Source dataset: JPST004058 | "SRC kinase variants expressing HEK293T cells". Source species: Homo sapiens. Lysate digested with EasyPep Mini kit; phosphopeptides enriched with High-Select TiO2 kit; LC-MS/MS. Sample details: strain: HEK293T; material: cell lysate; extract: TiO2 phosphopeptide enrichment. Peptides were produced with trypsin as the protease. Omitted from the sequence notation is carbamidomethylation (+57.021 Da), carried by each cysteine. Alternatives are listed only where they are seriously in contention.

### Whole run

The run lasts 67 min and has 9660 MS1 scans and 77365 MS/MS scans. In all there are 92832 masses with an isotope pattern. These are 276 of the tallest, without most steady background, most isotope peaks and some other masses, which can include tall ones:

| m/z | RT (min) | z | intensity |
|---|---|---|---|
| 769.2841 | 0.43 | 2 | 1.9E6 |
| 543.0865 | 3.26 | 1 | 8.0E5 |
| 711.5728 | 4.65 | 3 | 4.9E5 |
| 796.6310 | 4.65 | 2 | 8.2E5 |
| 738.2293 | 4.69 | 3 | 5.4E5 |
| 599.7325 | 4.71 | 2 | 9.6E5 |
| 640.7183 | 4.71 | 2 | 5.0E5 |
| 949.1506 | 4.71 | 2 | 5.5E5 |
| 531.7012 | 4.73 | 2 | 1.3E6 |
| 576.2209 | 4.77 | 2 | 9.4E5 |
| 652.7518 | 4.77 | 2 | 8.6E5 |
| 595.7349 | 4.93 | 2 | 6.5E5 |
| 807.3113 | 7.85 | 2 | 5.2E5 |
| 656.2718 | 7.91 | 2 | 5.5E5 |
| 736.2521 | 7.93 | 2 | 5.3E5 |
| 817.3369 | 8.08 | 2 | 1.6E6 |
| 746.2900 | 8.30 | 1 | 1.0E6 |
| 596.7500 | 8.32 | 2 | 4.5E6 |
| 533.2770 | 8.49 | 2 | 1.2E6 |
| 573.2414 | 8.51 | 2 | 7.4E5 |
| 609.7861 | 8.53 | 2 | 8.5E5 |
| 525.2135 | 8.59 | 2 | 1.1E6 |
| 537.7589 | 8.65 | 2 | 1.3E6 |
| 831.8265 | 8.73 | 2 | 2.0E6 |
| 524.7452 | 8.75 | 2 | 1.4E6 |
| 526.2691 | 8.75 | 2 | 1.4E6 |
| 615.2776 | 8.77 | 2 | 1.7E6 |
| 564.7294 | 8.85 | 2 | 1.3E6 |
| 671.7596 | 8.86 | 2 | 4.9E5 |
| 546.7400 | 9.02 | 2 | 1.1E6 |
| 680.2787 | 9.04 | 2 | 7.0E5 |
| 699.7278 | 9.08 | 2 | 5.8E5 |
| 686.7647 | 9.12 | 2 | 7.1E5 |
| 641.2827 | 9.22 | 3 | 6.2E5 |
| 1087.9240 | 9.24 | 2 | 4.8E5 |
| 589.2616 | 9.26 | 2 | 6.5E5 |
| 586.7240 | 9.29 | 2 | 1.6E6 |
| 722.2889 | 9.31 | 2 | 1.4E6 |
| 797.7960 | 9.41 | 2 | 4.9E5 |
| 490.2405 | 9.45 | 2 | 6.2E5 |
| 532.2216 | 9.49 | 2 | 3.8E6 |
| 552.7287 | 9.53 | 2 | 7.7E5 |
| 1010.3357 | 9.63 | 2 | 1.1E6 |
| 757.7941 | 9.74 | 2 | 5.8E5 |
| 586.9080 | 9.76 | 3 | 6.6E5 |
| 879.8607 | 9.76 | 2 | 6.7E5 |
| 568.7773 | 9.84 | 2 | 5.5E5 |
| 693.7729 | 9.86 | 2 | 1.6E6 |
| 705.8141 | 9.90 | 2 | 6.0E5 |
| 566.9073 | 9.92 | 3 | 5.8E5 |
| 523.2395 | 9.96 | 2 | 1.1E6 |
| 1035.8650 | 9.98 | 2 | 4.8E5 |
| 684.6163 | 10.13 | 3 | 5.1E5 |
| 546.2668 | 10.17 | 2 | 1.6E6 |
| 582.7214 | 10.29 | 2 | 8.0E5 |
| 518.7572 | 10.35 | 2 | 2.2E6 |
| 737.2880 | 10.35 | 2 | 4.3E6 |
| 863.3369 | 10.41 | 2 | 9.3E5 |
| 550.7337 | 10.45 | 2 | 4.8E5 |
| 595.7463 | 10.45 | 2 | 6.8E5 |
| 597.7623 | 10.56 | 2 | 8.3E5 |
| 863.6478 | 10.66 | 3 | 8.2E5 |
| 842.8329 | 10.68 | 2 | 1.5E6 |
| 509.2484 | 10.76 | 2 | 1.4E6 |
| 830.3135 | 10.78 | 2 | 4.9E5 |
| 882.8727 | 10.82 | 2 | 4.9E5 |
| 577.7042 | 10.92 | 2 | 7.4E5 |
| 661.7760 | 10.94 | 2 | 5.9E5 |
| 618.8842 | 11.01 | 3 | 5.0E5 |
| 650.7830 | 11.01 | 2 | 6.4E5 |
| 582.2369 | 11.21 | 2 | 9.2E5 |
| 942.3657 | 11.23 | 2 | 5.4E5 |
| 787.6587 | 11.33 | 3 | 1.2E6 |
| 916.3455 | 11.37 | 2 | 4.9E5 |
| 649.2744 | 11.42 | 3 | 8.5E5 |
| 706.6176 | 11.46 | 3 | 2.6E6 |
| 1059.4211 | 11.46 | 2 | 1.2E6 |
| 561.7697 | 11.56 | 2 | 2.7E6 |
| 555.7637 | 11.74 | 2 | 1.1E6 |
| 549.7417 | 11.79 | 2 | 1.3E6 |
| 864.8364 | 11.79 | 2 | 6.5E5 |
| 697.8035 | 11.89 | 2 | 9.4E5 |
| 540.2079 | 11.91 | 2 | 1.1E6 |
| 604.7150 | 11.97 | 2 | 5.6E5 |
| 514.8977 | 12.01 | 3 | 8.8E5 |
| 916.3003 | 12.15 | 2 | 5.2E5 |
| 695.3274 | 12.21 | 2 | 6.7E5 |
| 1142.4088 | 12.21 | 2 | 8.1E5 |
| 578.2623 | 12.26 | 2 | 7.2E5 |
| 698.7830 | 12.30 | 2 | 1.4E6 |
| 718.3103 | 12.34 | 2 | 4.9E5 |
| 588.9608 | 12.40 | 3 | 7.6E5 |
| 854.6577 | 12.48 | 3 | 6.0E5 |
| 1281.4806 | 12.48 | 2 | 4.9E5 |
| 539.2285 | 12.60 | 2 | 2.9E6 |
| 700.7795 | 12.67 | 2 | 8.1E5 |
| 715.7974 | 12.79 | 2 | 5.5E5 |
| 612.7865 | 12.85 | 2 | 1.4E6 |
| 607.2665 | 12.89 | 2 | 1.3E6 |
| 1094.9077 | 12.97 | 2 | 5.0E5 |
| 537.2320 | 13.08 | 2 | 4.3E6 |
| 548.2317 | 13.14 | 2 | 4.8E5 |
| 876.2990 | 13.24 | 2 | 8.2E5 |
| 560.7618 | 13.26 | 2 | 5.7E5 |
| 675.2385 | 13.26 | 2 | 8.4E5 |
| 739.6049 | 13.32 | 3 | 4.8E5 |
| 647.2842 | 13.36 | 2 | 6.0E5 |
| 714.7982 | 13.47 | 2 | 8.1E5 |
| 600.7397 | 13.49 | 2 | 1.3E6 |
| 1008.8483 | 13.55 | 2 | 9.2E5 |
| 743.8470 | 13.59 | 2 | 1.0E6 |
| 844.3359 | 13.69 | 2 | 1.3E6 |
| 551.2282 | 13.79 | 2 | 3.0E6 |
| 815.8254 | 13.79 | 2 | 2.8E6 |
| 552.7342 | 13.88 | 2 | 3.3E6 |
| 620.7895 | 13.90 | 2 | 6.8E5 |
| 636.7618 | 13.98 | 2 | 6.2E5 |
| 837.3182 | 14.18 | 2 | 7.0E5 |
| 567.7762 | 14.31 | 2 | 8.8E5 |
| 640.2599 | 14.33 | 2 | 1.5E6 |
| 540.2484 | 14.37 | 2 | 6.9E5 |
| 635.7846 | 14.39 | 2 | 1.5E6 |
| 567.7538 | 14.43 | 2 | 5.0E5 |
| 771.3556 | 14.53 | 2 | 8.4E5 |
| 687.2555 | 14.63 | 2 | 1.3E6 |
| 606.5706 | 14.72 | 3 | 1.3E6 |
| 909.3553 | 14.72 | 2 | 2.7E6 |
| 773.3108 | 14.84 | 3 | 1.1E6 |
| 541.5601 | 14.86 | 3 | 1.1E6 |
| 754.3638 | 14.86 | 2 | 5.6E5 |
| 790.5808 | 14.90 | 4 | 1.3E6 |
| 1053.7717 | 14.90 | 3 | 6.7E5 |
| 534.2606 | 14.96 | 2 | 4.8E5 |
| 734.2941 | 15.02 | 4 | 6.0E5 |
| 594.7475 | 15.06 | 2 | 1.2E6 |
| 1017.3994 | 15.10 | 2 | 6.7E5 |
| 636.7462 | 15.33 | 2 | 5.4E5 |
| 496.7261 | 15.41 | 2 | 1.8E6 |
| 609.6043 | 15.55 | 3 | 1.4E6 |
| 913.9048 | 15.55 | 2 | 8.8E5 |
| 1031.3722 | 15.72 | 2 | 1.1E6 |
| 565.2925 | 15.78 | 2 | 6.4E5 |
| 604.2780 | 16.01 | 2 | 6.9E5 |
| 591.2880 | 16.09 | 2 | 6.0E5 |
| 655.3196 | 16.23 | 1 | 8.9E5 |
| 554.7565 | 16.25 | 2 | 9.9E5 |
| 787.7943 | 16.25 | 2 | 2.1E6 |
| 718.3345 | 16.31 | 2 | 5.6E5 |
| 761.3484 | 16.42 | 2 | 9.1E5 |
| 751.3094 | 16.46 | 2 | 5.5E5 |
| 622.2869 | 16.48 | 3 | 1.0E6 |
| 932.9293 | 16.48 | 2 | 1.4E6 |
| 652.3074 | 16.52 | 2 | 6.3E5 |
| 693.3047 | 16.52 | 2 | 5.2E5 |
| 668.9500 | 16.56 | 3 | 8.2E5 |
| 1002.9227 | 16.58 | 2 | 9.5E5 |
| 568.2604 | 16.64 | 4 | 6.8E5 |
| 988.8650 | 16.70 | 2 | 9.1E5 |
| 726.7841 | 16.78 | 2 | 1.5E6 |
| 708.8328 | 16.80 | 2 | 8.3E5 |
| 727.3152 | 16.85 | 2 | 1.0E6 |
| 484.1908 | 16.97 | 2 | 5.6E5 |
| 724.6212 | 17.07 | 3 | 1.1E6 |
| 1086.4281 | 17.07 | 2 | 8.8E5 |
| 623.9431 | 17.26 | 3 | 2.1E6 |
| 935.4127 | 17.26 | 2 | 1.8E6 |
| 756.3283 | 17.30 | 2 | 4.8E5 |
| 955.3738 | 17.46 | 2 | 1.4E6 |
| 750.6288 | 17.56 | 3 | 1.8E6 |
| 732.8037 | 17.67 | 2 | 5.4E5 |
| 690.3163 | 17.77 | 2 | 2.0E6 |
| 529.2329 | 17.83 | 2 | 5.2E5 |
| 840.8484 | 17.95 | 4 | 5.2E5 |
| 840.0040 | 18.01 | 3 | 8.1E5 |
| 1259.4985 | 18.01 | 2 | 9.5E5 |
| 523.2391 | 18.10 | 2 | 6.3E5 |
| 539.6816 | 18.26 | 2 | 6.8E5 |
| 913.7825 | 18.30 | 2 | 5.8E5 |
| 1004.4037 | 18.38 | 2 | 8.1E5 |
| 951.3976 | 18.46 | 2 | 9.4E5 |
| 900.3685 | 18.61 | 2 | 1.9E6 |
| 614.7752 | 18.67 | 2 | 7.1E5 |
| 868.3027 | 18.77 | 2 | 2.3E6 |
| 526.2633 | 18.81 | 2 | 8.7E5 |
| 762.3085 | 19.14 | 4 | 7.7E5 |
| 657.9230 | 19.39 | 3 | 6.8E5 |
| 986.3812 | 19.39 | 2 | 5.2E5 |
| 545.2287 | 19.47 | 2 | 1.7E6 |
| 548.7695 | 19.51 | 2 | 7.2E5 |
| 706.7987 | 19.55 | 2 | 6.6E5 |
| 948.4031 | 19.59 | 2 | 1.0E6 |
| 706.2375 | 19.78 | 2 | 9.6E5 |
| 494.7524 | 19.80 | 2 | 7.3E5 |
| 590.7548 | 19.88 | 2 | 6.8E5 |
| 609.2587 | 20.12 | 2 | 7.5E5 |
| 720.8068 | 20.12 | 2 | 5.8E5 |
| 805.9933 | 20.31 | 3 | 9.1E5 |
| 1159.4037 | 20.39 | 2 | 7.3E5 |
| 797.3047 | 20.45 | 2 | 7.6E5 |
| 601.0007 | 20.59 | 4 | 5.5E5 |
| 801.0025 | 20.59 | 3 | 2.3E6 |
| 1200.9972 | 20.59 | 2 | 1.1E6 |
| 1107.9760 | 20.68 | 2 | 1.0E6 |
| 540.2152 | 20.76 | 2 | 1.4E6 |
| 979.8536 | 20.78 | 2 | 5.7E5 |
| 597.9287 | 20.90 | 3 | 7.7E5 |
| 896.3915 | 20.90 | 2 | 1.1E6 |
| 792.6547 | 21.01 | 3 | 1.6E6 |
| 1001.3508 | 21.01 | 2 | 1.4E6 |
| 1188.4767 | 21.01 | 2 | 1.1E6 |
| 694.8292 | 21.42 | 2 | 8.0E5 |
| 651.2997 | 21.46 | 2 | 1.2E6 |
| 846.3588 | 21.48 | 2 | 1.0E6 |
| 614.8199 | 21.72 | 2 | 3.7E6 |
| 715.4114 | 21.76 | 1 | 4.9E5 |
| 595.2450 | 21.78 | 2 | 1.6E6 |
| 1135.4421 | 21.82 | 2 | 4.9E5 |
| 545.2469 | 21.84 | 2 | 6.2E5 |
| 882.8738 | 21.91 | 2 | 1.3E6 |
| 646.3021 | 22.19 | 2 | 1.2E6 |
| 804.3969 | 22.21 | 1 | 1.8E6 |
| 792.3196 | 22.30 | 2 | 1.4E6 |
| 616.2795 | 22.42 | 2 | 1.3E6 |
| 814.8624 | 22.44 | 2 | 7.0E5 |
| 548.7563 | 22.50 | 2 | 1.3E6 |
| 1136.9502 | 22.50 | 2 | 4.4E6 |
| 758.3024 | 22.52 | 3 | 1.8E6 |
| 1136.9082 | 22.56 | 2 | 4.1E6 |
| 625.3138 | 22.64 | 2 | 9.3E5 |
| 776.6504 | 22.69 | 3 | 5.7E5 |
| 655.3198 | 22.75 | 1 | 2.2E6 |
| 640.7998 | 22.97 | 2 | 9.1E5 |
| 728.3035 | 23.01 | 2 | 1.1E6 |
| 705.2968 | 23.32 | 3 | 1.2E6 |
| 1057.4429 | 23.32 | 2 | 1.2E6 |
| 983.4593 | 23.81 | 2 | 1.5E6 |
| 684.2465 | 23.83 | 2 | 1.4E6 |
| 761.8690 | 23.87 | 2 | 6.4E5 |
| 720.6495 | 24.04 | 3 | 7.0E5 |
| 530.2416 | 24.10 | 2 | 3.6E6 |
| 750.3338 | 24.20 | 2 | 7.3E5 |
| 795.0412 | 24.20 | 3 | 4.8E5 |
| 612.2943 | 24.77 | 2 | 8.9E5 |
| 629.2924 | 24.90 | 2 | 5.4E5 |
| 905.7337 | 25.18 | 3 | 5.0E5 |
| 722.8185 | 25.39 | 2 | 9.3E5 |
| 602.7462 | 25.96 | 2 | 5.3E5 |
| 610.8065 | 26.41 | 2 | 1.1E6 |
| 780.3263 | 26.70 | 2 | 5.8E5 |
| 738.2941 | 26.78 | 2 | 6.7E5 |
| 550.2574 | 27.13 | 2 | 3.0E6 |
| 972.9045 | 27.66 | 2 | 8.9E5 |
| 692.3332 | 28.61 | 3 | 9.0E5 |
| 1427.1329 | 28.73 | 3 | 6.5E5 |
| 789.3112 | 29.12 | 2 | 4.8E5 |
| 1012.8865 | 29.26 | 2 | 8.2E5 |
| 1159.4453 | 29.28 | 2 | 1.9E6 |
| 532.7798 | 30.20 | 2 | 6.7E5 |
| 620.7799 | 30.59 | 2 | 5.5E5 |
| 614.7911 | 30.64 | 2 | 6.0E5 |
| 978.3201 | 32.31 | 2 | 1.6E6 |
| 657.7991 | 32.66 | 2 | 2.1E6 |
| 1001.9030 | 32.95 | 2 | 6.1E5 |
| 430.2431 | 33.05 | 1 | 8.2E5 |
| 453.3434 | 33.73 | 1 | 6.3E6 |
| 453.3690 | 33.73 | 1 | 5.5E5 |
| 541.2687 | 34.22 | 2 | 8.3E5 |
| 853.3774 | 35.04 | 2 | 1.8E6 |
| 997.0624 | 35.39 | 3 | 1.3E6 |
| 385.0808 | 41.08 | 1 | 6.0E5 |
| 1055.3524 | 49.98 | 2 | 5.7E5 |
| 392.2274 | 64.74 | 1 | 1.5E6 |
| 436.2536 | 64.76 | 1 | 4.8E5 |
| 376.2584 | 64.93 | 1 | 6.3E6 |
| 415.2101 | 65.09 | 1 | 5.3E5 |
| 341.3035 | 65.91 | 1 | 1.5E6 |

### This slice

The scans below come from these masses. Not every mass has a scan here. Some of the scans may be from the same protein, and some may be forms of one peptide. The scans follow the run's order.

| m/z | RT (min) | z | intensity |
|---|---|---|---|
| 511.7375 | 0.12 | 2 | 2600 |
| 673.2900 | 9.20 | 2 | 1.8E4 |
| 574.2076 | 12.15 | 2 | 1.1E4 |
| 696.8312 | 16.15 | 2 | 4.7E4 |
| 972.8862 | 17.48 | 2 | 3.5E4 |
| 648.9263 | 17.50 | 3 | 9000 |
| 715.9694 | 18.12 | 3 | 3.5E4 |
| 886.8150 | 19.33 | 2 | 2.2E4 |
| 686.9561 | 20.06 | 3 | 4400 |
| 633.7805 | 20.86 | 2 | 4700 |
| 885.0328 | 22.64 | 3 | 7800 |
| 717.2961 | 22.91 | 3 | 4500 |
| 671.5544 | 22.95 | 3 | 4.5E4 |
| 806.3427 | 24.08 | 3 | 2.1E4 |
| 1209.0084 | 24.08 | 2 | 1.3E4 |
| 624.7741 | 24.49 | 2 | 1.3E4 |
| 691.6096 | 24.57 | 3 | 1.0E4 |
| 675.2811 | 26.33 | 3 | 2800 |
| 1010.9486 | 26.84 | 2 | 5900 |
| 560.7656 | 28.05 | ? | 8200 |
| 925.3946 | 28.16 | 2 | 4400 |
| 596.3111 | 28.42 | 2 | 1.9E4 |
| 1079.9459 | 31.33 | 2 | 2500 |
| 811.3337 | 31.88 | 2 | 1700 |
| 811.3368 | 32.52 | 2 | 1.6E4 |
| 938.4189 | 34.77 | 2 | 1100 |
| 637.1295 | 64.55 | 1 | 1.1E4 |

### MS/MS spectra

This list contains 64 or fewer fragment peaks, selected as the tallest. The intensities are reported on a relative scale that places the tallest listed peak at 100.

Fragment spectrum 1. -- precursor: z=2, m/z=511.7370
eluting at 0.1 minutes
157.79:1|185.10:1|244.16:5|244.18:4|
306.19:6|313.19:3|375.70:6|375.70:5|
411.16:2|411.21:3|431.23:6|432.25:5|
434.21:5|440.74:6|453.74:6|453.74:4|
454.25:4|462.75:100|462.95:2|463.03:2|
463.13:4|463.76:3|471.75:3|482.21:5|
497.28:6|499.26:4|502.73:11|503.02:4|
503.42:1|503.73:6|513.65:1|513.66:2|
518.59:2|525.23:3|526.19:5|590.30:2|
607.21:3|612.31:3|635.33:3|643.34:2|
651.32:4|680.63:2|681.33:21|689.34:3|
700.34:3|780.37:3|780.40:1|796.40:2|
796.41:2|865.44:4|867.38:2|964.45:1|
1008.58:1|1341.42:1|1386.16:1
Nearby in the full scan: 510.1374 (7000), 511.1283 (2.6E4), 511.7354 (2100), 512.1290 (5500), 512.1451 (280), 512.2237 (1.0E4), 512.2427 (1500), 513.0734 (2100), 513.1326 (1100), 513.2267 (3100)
Ion assignments:
244.16 y2
411.16 y3
526.19 y4
497.28 b5
612.31 b6
313.19 y3-98
681.33 b7-98
462.75 p-98(2+)
502.73 p-18(2+)
Proposed sequence: RPATADS[+79.9663]PK - 0.98

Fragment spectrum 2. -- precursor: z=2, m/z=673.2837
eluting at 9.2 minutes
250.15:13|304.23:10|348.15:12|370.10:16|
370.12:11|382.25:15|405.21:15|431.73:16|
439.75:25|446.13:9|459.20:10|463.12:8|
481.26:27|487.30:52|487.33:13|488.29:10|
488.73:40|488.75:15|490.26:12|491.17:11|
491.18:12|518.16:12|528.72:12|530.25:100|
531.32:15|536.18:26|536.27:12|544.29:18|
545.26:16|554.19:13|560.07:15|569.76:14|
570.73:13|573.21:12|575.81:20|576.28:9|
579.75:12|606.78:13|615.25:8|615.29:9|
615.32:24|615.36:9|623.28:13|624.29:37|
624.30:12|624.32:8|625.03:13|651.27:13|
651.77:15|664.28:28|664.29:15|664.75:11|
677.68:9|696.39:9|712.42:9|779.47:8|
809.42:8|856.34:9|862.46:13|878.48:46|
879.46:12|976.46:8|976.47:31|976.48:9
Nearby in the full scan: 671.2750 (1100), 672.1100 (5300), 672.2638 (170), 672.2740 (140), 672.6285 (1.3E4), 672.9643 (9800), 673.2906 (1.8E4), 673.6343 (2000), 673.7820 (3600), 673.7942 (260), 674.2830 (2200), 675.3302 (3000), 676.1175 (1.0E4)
Ion assignments:
487.30 y4
615.36 y5
712.42 y6
976.46 y8
488.73 y8(2+)
370.10 b3
878.48 y8-98
530.25 y9-98(2+)
570.73 y9-17(2+)
536.18 b5-98
624.29 p-98(2+)
664.28 p-18(2+)
Proposed sequence: TST[+79.9663]PS[+79.9663]PQPSKR - 0.75; or TS[+79.9663]TPS[+79.9663]PQPSKR - 0.10; or T[+79.9663]STPS[+79.9663]PQPSKR - 0.10

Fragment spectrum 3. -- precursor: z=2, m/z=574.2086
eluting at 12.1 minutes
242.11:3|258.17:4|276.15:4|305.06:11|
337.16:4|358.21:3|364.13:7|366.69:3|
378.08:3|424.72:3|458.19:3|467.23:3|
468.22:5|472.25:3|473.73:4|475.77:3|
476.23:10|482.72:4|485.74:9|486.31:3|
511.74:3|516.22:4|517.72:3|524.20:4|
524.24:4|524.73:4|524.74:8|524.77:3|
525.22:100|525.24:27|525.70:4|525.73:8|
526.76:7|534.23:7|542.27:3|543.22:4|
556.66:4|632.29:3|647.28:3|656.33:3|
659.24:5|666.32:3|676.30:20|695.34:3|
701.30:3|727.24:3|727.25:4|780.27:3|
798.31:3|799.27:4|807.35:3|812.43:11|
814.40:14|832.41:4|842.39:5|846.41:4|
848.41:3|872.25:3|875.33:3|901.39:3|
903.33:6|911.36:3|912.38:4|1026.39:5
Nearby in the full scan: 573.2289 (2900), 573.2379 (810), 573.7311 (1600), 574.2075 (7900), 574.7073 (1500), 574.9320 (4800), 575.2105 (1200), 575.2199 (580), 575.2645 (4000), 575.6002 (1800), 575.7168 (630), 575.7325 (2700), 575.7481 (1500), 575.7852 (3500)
Ion assignments:
276.15 y2
659.24 y5
305.06 b2
872.25 b7
632.29 y6-98
912.38 y8-98
903.33 b8-98
525.22 p-98(2+)
Proposed sequence: HS[+79.9663]LAS[+79.9663]TDEK - 0.55; or HS[+79.9663]LAST[+79.9663]DEK - 0.45

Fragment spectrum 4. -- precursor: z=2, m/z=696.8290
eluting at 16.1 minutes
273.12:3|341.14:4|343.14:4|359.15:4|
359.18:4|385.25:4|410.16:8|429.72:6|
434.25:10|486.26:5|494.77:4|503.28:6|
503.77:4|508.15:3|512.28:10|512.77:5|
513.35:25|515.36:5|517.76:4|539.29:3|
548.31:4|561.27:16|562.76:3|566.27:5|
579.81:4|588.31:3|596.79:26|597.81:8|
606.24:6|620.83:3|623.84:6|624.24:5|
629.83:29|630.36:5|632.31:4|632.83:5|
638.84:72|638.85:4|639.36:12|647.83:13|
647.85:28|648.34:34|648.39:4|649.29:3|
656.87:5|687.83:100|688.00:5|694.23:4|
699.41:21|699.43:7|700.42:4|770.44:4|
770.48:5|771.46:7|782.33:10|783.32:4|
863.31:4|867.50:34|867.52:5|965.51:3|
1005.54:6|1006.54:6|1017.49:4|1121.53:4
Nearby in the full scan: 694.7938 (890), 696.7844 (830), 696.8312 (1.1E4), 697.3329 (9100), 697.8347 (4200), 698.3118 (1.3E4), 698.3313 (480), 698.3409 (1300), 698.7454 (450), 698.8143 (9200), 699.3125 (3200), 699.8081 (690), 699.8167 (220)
Ion assignments:
513.35 y4
699.41 y6
867.50 y8
434.25 y8(2+)
517.76 y9(2+)
1121.53 y10
561.27 y10(2+)
596.79 y11(2+)
632.31 y12(2+)
359.15 b4
694.23 b7
1017.49 y9-17
512.28 y10-98(2+)
341.14 b4-18
508.15 b5-18
782.33 b9-98
647.85 p-98(2+)
687.83 p-18(2+)
648.34 p-98(2+)+i
Proposed sequence: EAASS[+79.9663]PAGEPLRK - 0.95; or EAAS[+79.9663]SPAGEPLRK - 0.05

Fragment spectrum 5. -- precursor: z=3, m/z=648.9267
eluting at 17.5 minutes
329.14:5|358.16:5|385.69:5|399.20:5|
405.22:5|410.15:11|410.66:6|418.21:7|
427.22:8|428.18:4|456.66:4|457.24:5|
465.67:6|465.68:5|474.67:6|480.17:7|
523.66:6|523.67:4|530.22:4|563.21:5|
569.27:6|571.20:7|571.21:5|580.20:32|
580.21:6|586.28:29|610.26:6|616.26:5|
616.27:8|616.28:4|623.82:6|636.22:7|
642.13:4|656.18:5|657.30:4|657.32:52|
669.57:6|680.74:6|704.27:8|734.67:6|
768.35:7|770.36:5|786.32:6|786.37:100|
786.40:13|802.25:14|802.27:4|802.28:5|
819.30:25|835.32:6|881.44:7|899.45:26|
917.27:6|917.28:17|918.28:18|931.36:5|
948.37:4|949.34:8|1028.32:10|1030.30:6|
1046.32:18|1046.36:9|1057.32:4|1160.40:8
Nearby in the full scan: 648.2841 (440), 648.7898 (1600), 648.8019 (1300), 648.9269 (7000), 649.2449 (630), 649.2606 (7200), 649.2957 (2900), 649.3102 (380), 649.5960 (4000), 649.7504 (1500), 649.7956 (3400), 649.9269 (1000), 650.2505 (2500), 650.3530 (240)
Ion assignments:
802.25 y6
917.28 y7
1046.32 y8
523.66 y8(2+)
580.20 y9(2+)
457.24 b5
586.28 b6
657.32 b7
786.37 b8
899.45 b9
835.32 b15(2+)
704.27 y6-98
819.30 y7-98
410.15 y7-98(2+)
1028.32 y8-18
474.67 y8-98(2+)
571.20 y9-18(2+)
636.22 y10-17(2+)
569.27 b6-17
768.35 b8-18
881.44 b9-18
786.32 b15-98(2+)
616.26 p-98(3+)
Proposed sequence: KGAAEEAELEDS[+79.9663]DDEEK - 0.99

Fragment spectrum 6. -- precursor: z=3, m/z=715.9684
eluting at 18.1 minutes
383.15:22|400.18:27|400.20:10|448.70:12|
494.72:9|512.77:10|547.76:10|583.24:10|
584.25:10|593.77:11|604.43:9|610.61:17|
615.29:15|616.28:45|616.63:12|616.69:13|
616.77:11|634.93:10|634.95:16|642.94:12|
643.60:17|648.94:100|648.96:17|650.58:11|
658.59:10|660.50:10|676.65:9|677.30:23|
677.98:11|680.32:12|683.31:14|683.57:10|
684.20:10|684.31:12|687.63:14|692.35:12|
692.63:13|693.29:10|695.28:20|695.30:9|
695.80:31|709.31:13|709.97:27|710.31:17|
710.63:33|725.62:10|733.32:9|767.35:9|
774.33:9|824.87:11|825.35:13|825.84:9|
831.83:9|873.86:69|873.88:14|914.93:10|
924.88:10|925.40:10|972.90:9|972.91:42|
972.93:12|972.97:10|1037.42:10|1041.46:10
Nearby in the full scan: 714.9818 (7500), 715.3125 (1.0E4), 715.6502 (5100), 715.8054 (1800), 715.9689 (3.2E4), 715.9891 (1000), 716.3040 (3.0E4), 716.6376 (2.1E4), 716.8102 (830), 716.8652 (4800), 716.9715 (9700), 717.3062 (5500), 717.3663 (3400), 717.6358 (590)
Ion assignments:
695.30 y12(2+)
873.86 y15(2+)
972.91 y17(2+)
648.94 y17(3+)
400.18 b4
824.87 y15-98(2+)
383.15 b4-17
683.31 p-98(3+)
709.97 p-18(3+)
677.30 int(PGEHQQ)
Proposed sequence: SNPTPMEPTS[+79.9663]PGEHQQNSK - 0.35; or SNPTPMEPTSPGEHQQNS[+79.9663]K - 0.20

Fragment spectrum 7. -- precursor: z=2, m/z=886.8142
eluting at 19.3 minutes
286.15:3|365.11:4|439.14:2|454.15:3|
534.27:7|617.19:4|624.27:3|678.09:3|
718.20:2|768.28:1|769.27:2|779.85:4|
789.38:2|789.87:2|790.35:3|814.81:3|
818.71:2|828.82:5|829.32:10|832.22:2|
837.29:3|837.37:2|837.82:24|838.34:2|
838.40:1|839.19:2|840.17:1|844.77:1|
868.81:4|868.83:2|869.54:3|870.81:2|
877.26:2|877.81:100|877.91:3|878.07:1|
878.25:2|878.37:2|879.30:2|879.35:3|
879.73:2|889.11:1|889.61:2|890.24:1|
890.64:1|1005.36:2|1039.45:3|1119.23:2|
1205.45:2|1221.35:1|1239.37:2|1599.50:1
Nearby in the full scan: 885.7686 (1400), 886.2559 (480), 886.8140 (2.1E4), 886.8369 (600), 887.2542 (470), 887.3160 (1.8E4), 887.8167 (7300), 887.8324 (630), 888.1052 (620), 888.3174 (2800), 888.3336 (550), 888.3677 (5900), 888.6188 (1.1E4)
Ion assignments:
534.27 y4
837.37 y7
1205.45 y11
286.15 b2
1239.37 b11
1221.35 b11-18
837.82 p-98(2+)
877.81 p-18(2+)
Proposed sequence: ERS[+79.9663]DSGGS[+79.9663]SSEPFDR - 0.50; or ERS[+79.9663]DS[+79.9663]GGSSSEPFDR - 0.25; or ERSDS[+79.9663]GGS[+79.9663]SSEPFDR - 0.05

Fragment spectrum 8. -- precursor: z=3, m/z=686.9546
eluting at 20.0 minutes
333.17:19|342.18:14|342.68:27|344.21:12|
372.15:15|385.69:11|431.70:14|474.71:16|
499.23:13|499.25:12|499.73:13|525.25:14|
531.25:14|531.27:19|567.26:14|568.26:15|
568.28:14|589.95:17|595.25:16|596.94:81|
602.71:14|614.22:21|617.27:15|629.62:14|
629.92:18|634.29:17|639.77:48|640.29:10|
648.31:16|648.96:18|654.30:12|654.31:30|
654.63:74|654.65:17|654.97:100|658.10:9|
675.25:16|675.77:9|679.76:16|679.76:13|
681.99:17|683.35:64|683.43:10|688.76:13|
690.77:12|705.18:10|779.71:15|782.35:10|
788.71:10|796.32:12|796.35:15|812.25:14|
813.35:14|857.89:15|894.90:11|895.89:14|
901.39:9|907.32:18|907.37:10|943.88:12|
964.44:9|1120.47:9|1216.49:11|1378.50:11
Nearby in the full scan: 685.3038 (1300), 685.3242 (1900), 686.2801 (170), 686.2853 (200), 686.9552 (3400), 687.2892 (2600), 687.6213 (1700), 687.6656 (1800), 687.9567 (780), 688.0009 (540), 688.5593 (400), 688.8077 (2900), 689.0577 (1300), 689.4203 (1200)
Ion assignments:
683.35 y6
342.18 y6(2+)
499.23 y9(2+)
943.88 y17(2+)
1216.49 b12
688.76 b13(2+)
907.37 b17(2+)
568.28 y5-18
333.17 y6-18(2+)
894.90 y17-98(2+)
964.44 b10-98
531.25 b11-98(2+)
639.77 b13-98(2+)
679.76 b13-18(2+)
654.30 p-98(3+)
499.73 y9(2+)+i
Proposed sequence: ATPGHTGCLS[+79.9663]PGCPDQPAR - 0.80; or ATPGHT[+79.9663]GCLSPGCPDQPAR - 0.10

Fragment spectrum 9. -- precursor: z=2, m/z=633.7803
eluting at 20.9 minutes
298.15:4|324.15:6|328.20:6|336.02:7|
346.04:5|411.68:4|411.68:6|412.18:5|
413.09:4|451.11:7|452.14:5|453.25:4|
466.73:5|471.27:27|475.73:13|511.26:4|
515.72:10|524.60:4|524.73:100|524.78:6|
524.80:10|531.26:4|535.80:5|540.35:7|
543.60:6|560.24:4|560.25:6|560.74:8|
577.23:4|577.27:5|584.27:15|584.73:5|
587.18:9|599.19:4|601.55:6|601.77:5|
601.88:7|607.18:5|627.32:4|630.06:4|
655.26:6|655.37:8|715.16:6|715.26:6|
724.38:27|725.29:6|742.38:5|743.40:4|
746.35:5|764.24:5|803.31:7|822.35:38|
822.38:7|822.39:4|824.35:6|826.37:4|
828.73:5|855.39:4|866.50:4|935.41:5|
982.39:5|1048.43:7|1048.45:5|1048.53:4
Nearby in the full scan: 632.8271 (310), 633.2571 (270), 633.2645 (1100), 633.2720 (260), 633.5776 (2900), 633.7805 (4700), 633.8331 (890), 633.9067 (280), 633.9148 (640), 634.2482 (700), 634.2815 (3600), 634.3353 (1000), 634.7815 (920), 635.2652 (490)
Ion assignments:
471.27 y5
725.29 y7
822.35 y8
411.68 y8(2+)
1048.45 y10
524.73 y10(2+)
560.24 y11(2+)
627.32 y7-98
724.38 y8-98
475.73 y10-98(2+)
515.72 y10-18(2+)
511.26 y11-98(2+)
298.15 b3-18
324.15 int(PEP)
Proposed sequence: FAPEPSS[+79.9663]PGAAR - 0.70; or FAPEPS[+79.9663]SPGAAR - 0.15

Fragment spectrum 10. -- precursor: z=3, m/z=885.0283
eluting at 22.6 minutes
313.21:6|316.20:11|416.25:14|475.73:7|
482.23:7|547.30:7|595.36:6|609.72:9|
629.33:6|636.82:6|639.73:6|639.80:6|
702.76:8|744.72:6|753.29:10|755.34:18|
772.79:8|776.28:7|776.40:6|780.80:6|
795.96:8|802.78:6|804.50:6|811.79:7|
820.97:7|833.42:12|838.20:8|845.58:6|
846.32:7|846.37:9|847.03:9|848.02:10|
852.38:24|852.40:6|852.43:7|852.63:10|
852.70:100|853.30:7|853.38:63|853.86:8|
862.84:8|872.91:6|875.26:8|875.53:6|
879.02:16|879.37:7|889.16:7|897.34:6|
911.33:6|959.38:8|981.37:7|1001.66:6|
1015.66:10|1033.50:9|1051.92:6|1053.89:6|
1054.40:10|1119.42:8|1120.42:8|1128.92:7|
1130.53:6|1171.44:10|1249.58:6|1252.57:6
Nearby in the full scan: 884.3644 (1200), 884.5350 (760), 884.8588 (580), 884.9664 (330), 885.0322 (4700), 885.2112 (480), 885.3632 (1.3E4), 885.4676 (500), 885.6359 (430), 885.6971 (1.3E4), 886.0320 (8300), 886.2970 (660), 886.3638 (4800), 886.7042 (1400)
Ion assignments:
416.25 y4
547.30 y5
776.40 y7
833.42 y8
1033.50 y10
1249.58 y12
1051.92 y19(2+)
313.21 b2
609.72 b9(2+)
702.76 b11(2+)
753.29 b12(2+)
846.32 b14(2+)
1053.89 b18(2+)
1119.42 b19(2+)
1130.53 y11-18
981.37 b17-17(2+)
852.38 p-98(3+)
879.02 p-18(3+)
1054.40 b18(2+)+i
Proposed sequence: RRAS[+79.9663]WAS[+79.9663]ENGETDAEGTQMTPAK - 0.98

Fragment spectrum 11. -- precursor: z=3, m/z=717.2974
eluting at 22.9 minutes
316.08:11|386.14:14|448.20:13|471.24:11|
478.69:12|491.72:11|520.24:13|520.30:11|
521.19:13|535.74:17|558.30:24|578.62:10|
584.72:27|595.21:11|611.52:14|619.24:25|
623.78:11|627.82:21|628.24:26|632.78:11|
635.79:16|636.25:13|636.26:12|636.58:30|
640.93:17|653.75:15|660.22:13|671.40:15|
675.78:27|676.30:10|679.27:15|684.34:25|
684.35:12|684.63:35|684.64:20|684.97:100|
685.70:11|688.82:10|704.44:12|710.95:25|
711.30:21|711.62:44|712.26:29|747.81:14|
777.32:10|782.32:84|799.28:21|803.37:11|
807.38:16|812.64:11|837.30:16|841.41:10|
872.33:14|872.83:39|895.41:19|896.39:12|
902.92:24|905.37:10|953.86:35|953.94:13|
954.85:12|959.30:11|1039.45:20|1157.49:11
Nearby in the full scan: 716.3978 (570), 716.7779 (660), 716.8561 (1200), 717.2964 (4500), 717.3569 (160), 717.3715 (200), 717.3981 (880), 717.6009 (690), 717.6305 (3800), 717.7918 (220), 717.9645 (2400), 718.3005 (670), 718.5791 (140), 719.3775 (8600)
Ion assignments:
558.30 y5
782.32 y7
895.41 y8
448.20 y8(2+)
491.72 y9(2+)
1039.45 y10
520.24 y10(2+)
632.78 y13(2+)
676.30 y14(2+)
799.28 b6
584.72 b11(2+)
628.24 b12(2+)
684.34 y7-98
471.24 y10-98(2+)
623.78 y13-18(2+)
803.37 y16-17(2+)
902.92 y18-98(2+)
535.74 b11-98(2+)
1157.49 b12-98
619.24 b12-18(2+)
635.79 b13-98(2+)
675.78 b13-18(2+)
747.81 b15-98(2+)
872.33 b17-17(2+)
684.63 p-98(3+)
711.30 p-18(3+)
711.62 p-17(3+)
Proposed sequence: SCS[+79.9663]IDRSPGAGSLGS[+79.9663]PASQR - 0.45; or S[+79.9663]CSIDRSPGAGSLGS[+79.9663]PASQR - 0.30; or SCSIDRS[+79.9663]PGAGSLGS[+79.9663]PASQR - 0.10

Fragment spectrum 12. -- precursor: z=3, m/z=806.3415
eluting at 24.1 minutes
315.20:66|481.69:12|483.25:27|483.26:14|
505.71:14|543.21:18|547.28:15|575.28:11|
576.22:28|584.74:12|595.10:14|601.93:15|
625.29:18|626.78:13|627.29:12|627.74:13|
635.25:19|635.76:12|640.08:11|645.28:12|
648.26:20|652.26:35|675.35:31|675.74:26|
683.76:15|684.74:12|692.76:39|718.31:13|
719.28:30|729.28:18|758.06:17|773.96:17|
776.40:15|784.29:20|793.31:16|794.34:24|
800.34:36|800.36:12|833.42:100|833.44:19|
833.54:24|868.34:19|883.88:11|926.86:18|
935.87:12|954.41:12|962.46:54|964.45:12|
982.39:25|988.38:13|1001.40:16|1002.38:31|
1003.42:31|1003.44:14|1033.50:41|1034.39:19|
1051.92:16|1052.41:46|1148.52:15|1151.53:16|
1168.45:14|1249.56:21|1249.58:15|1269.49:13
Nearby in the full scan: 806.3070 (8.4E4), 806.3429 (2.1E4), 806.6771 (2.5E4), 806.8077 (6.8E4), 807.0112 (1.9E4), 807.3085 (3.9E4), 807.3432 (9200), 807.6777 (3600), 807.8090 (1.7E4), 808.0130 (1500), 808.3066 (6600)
Against scan 10, the neutral mass is about 236.06 Da lighter. The peaks in common include that scan's y5, y7, y8, y10 and y12. Shifted by that mass, divided by the ion's charge: that scan's b12(2+) to 635.25 (b11(2+) here), b18(2+) to 935.87 (b17(2+) here), b19(2+) to 1001.40 (b18(2+) here).
Ion assignments:
315.20 y3
547.28 y5
675.35 y6
776.40 y7
833.42 y8
962.46 y9
1033.50 y10
1148.52 y11
1249.56 y12
625.29 y12(2+)
718.31 y14(2+)
652.26 b5
868.34 b7
982.39 b8
1168.45 b10
1269.49 b11
635.25 b11(2+)
692.76 b12(2+)
935.87 b17(2+)
1001.40 b18(2+)
1051.92 b19(2+)
1003.42 y19-17(2+)
483.25 b4-98
576.22 b10-17(2+)
683.76 b12-18(2+)
719.28 b13-18(2+)
784.29 b14-17(2+)
926.86 b17-18(2+)
800.34 p-18(3+)
Proposed sequence: RAS[+79.9663]WASENGETDAEGTQMTPAK - 0.95

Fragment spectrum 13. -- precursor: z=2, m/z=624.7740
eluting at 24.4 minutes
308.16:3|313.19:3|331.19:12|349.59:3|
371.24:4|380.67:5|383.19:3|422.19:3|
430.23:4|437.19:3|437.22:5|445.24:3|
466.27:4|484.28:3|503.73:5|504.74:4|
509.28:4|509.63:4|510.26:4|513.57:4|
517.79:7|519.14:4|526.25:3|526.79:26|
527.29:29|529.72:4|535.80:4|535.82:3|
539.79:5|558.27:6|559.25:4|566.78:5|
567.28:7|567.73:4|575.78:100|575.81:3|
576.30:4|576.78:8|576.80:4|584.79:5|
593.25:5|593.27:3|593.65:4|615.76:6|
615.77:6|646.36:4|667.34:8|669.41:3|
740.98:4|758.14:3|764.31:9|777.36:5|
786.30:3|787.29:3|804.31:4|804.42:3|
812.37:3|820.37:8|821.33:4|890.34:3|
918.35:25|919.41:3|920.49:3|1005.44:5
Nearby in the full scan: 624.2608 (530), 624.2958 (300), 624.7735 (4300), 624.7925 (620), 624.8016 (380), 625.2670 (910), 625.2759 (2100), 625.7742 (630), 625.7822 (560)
Ion assignments:
331.19 y3
445.24 y4
812.37 y7
437.19 b3
804.31 b6
918.35 b7
313.19 y3-18
593.25 b5-98
786.30 b6-18
787.29 b6-17
820.37 b7-98
575.78 p-98(2+)
615.77 p-18(2+)
Proposed sequence: RLS[+79.9663]S[+79.9663]SLNPSK - 0.45; or RLS[+79.9663]SS[+79.9663]LNPSK - 0.35; or RLSS[+79.9663]S[+79.9663]LNPSK - 0.05

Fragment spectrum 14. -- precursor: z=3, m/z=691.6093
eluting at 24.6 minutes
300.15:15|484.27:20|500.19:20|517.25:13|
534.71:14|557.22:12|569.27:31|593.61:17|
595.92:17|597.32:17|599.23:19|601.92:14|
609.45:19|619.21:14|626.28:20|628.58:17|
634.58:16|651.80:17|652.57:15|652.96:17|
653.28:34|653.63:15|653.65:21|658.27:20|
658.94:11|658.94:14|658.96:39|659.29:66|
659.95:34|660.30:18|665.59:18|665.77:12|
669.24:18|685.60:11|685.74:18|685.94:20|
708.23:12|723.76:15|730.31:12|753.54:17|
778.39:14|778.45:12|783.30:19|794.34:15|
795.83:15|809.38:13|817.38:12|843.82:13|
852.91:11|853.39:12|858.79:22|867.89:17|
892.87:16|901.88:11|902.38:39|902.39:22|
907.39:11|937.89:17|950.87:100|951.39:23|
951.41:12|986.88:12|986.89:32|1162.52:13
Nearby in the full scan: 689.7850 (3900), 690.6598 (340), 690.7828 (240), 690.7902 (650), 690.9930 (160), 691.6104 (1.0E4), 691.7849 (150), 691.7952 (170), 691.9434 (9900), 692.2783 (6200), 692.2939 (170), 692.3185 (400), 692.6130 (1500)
Ion assignments:
778.39 y6
950.87 y15(2+)
500.19 b9(2+)
858.79 b14(2+)
597.32 y5-18
517.25 y9-98(2+)
557.22 y9-18(2+)
1162.52 y10-98
783.30 y12-18(2+)
901.88 y15-98(2+)
534.71 b10-98(2+)
599.23 b11-98(2+)
658.94 p-98(3+)
685.60 p-18(3+)
685.94 p-17(3+)
Proposed sequence: TASETRS[+79.9663]EGS[+79.9663]EYEEIPK - 0.35; or TAS[+79.9663]ETRSEGS[+79.9663]EYEEIPK - 0.25; or TASET[+79.9663]RSEGS[+79.9663]EYEEIPK - 0.20

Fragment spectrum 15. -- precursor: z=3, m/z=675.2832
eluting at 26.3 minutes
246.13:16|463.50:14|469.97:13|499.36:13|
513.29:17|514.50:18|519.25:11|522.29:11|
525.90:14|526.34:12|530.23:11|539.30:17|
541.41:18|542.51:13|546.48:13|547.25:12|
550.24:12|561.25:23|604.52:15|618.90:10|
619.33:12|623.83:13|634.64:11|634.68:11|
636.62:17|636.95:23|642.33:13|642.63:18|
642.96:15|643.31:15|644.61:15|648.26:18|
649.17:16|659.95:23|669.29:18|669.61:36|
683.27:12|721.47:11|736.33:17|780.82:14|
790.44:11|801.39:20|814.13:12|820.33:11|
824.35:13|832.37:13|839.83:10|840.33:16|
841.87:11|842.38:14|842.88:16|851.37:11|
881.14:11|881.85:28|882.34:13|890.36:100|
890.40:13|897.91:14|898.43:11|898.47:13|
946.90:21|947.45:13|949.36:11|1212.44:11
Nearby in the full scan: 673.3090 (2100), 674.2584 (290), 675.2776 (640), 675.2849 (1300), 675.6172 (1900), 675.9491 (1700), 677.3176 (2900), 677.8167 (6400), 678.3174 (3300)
Ion assignments:
550.24 y4
839.83 y14(2+)
890.36 y15(2+)
946.90 y16(2+)
547.25 b5
881.85 y15-17(2+)
897.91 y16-98(2+)
530.23 b5-17
642.33 b6-18
643.31 b6-17
669.61 p-17(3+)
840.33 y14(2+)+i
Proposed sequence: MITNSLNHDS[+79.9663]PPST[+79.9663]PPR - 0.75; or MITNSLNHDS[+79.9663]PPS[+79.9663]TPPR - 0.10

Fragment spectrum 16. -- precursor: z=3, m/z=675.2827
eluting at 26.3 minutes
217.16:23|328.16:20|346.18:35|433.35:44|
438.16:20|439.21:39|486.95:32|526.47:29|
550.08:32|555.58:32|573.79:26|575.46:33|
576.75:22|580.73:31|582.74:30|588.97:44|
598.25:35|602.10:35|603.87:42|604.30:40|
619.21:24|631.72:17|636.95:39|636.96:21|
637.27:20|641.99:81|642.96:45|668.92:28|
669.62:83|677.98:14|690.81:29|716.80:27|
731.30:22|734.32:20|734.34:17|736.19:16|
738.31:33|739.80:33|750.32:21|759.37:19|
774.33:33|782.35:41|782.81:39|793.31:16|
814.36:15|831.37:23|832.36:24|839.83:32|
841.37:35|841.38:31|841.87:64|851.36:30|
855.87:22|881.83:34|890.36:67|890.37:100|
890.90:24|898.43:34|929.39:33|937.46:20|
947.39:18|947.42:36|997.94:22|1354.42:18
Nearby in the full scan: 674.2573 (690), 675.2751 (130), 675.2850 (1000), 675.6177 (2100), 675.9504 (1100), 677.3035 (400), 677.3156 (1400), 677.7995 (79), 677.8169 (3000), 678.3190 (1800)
Ion assignments:
637.27 y5
734.32 y6
831.37 y7
782.81 y13(2+)
839.83 y14(2+)
890.36 y15(2+)
346.18 b3
814.36 y7-17
576.75 y10-98(2+)
841.37 y15-98(2+)
881.83 y15-17(2+)
328.16 b3-18
669.62 p-17(3+)
841.87 y15-98(2+)+i
Proposed sequence: MITNSLNHDS[+79.9663]PPST[+79.9663]PPR - 0.55; or MITNSLNHDS[+79.9663]PPS[+79.9663]TPPR - 0.30

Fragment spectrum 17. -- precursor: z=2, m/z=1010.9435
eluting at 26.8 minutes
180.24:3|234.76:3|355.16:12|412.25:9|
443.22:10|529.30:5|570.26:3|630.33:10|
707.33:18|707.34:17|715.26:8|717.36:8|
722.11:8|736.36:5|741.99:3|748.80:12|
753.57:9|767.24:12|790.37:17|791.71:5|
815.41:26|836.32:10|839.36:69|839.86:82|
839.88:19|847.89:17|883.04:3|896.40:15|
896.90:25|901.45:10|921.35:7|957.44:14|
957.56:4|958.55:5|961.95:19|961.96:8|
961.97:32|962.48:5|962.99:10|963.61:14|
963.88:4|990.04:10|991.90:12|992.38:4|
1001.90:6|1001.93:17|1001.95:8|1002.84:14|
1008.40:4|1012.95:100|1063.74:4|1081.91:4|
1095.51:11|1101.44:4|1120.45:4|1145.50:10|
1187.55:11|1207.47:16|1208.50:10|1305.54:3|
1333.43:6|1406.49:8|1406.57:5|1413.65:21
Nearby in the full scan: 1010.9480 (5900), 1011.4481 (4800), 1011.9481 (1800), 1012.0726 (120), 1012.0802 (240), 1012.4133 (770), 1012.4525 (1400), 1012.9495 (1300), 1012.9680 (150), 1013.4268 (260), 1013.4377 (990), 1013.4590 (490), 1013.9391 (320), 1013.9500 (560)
Ion assignments:
630.33 y6
717.36 y7
901.45 y9
1187.55 y12
1413.65 y14
707.34 y14(2+)
839.36 y16(2+)
921.35 b8
992.38 b9
1120.45 b10
1207.47 b11
790.37 y16-98(2+)
736.36 b7-98
961.96 p-98(2+)
1001.93 p-18(2+)
839.86 y16(2+)+i
Proposed sequence: TELPS[+79.9663]PESAQSPSPSGDVR - 0.99

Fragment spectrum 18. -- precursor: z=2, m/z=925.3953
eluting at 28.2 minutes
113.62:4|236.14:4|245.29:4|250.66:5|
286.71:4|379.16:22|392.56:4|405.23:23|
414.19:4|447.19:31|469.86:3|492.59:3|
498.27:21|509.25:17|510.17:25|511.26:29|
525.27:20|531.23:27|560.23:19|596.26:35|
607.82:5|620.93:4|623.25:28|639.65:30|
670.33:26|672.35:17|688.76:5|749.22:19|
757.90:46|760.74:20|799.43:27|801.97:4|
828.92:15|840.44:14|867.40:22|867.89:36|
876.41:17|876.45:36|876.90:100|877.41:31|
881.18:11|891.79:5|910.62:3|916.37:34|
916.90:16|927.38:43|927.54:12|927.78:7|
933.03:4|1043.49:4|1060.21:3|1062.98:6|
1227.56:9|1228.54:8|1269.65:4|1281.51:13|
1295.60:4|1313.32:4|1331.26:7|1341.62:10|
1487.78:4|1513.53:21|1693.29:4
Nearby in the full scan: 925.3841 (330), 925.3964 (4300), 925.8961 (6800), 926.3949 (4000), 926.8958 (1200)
Ion assignments:
1227.56 y9
1341.62 y10
916.37 b7
876.41 p-98(2+)
Proposed sequence: FSNCNRHETRY[+79.9663]TGK - 0.20; or FSNCNRHET[+79.9663]RYTGK - 0.15; or FSNCNRHETRYT[+79.9663]GK - 0.15

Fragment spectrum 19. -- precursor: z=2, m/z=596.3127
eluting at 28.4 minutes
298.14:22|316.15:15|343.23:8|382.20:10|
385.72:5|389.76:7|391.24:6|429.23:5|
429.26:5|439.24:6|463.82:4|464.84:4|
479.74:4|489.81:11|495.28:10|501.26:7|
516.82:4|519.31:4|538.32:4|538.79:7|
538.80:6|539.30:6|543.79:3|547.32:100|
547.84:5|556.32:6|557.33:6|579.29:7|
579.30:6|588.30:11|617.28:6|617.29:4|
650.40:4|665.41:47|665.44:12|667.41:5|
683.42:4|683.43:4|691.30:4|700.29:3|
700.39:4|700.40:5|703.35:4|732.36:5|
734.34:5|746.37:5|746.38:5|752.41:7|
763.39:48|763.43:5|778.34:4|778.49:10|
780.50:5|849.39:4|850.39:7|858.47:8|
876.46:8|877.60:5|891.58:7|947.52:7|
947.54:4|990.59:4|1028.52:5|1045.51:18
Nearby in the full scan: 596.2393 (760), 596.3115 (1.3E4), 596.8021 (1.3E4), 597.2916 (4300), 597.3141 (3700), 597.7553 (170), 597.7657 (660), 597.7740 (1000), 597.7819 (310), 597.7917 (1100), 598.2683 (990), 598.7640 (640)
Ion assignments:
343.23 y3
763.39 y6
382.20 y6(2+)
876.46 y7
495.28 y8(2+)
538.80 y9(2+)
316.15 b3
429.23 b4
849.39 b7
1045.51 b9
665.41 y6-98
746.37 y6-17
778.49 y7-98
858.47 y7-18
389.76 y7-98(2+)
891.58 y8-98
489.81 y9-98(2+)
298.14 b3-18
947.54 b9-98
547.32 p-98(2+)
617.28 int(PRS[+79.9663]PV)
539.30 y9(2+)+i
Proposed sequence: DSLLPRS[+79.9663]PVK - 0.99

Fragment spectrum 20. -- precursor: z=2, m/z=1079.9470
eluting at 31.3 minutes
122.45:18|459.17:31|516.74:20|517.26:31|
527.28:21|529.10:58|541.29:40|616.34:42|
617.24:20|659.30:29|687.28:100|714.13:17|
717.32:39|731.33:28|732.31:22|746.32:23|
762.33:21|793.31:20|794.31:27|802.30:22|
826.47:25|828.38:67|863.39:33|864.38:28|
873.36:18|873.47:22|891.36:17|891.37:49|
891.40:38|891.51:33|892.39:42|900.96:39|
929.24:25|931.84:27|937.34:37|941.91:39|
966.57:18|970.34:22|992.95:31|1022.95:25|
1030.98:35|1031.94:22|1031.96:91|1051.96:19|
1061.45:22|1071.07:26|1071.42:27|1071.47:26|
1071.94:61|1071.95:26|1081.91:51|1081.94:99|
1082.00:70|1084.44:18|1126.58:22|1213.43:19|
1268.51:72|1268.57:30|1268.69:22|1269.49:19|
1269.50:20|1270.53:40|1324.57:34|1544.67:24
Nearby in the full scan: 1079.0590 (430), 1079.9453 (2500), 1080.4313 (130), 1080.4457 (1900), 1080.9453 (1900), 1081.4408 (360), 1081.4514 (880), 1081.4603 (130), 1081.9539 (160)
Ion assignments:
1084.44 y10
1268.51 y12
687.28 b6
891.37 b8
1544.67 b15
659.30 y13-98(2+)
873.36 b8-18
1071.42 p-17(2+)
Proposed sequence: VEEEEAGFPSSPDLGS[+79.9663]EGSR - 0.35; or VEEEEAGFPSSPDLGSEGS[+79.9663]R - 0.35; or VEEEEAGFPSS[+79.9663]PDLGSEGSR - 0.15

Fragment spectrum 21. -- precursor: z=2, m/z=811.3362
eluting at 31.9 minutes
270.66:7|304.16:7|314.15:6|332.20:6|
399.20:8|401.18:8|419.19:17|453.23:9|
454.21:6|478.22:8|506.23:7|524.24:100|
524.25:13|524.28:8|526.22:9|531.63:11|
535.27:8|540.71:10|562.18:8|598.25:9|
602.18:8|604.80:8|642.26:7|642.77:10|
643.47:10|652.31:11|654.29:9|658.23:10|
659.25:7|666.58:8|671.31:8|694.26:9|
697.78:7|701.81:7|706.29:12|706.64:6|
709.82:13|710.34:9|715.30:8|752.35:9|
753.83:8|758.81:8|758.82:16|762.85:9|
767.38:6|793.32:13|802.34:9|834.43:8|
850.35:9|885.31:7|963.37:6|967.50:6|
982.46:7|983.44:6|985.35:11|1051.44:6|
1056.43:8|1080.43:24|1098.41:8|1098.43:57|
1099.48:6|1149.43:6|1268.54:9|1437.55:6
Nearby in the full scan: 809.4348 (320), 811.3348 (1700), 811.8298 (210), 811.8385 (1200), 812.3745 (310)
Ion assignments:
524.24 y5
1149.43 y10
985.35 b8
1098.43 b9
598.25 b10(2+)
715.30 b12(2+)
758.82 b13(2+)
506.23 y5-18
1051.44 y10-98
671.31 b6-98
1080.43 b9-18
540.71 b9-18(2+)
706.29 b12-18(2+)
709.82 b13-98(2+)
802.34 p-18(2+)
419.19 int(PSFS)
Proposed sequence: KQSES[+79.9663]EDTLPSFSS - 0.60; or KQS[+79.9663]ESEDTLPSFSS - 0.30; or KQSESEDT[+79.9663]LPSFSS - 0.05

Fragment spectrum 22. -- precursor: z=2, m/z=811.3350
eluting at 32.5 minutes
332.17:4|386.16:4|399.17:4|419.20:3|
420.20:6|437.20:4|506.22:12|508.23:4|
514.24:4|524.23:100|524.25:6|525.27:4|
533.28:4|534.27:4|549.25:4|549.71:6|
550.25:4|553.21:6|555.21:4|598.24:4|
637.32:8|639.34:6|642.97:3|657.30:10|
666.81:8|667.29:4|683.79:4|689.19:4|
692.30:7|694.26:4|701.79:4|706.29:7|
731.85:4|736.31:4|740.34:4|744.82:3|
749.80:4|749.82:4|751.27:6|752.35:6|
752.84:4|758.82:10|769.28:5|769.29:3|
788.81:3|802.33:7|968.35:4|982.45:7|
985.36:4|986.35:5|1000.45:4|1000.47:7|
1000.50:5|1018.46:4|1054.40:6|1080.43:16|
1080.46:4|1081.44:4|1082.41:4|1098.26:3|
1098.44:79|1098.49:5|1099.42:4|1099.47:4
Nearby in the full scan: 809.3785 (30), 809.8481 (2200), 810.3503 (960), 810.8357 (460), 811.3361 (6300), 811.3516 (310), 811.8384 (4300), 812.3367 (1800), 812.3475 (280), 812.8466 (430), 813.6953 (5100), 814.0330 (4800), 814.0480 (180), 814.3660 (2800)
Ion assignments:
524.23 y5
637.32 y6
982.45 y9
769.28 b6
985.36 b8
1098.44 b9
549.71 b9(2+)
598.24 b10(2+)
758.82 b13(2+)
506.22 y5-18
751.27 b6-18
1000.47 b9-98
1080.43 b9-18
549.25 b10-98(2+)
706.29 b12-18(2+)
749.80 b13-18(2+)
802.33 p-18(2+)
Proposed sequence: KQS[+79.9663]ESEDTLPSFSS - 0.65; or KQSES[+79.9663]EDTLPSFSS - 0.25

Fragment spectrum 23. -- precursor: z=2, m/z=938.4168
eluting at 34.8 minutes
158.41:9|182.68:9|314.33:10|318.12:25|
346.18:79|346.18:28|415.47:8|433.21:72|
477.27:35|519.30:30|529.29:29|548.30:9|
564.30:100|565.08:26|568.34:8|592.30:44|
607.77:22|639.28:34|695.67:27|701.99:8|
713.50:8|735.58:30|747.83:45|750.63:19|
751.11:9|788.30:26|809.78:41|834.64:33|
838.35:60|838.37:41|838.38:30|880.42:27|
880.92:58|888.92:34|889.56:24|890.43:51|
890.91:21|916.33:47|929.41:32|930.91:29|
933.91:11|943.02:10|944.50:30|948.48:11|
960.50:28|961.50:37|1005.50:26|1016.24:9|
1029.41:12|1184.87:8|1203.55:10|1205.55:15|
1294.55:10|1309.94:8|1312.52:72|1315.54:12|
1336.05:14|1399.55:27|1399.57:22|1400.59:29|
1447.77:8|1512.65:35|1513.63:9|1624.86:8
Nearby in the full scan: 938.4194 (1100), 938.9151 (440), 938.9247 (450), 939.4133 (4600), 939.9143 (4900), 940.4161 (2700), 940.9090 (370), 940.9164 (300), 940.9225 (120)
Ion assignments:
916.33 y7
1029.41 y8
1312.52 y11
1399.57 y12
1512.65 y13
838.35 y14(2+)
477.27 b4
564.30 b5
960.50 b9
607.77 y11-98(2+)
747.83 y13-18(2+)
346.18 b3-18
929.41 p-18(2+)
Proposed sequence: VTYLSPDAIEDTES[+79.9663]QK - 0.75; or VTYLSPDAIEDT[+79.9663]ESQK - 0.15

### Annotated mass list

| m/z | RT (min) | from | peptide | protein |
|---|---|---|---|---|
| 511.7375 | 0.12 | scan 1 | RPATADS[+79.9663]PK | MLLT1 |
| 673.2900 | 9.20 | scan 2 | TST[+79.9663]PS[+79.9663]PQPSKR (site uncertain) | SMC5 |
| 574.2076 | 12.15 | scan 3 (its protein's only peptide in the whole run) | HS[+79.9663]LAS[+79.9663]TDEK (site uncertain) | LRP1 (rests on one peptide) |
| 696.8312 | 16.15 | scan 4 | EAASS[+79.9663]PAGEPLRK (site uncertain) | SIRT1 |
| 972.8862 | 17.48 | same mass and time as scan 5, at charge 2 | KGAAEEAELEDS[+79.9663]DDEEK | TFIP11 |
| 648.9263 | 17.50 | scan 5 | KGAAEEAELEDS[+79.9663]DDEEK | TFIP11 |
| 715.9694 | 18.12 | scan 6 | SNPTPMEPTS[+79.9663]PGEHQQNSK (only a guess) | FAM193A, if the peptide is right |
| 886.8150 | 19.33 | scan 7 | ERS[+79.9663]DSGGS[+79.9663]SSEPFDR (only a guess) | PRRC2A, if the peptide is right |
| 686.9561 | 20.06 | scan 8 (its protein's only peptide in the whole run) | ATPGHTGCLS[+79.9663]PGCPDQPAR (site uncertain) | PIDD1 (rests on one peptide) |
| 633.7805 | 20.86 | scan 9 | FAPEPSS[+79.9663]PGAAR (site uncertain) | GTPBP1 |
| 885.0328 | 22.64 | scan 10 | RRAS[+79.9663]WAS[+79.9663]ENGETDAEGTQMTPAK | GTF3C1 |
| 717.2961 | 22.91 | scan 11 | SCS[+79.9663]IDRSPGAGSLGS[+79.9663]PASQR (site uncertain) | LIMK1 |
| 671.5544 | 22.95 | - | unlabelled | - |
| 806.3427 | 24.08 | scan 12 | RAS[+79.9663]WASENGETDAEGTQMTPAK | GTF3C1 |
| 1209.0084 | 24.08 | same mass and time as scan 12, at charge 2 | RAS[+79.9663]WASENGETDAEGTQMTPAK | GTF3C1 |
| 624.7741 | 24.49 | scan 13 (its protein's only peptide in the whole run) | RLS[+79.9663]S[+79.9663]SLNPSK (site uncertain) | ATR (rests on one peptide) |
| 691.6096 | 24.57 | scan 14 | TASETRS[+79.9663]EGS[+79.9663]EYEEIPK (only a guess) | PRRC2A, if the peptide is right |
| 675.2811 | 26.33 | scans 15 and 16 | MITNSLNHDS[+79.9663]PPST[+79.9663]PPR (site uncertain) | C19orf47 |
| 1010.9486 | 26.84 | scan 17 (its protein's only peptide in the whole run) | TELPS[+79.9663]PESAQSPSPSGDVR | MAST4 (rests on one peptide) |
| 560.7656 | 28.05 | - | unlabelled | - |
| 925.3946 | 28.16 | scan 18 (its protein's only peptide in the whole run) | FSNCNRHETRY[+79.9663]TGK (only a guess) | ZNF722, if the peptide is right (rests on one peptide) |
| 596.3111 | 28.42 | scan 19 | DSLLPRS[+79.9663]PVK | ZEB2 |
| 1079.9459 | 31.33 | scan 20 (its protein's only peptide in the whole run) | VEEEEAGFPSSPDLGS[+79.9663]EGSR (site uncertain) | ZKSCAN3 (rests on one peptide) |
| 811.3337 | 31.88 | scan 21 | KQSES[+79.9663]EDTLPSFSS (site uncertain) | PLEKHA3 |
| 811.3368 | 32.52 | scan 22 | KQS[+79.9663]ESEDTLPSFSS (site uncertain) | PLEKHA3 |
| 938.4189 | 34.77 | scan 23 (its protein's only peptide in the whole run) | VTYLSPDAIEDTES[+79.9663]QK (site uncertain) | SERGEF (rests on one peptide) |
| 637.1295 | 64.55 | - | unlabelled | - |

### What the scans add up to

- Scans 10 and 12: 2 peptides of General transcription factor 3C polypeptide 1 (GTF3C1, Q12789). These scans cover residues 1862-1884 of its 2109 residues.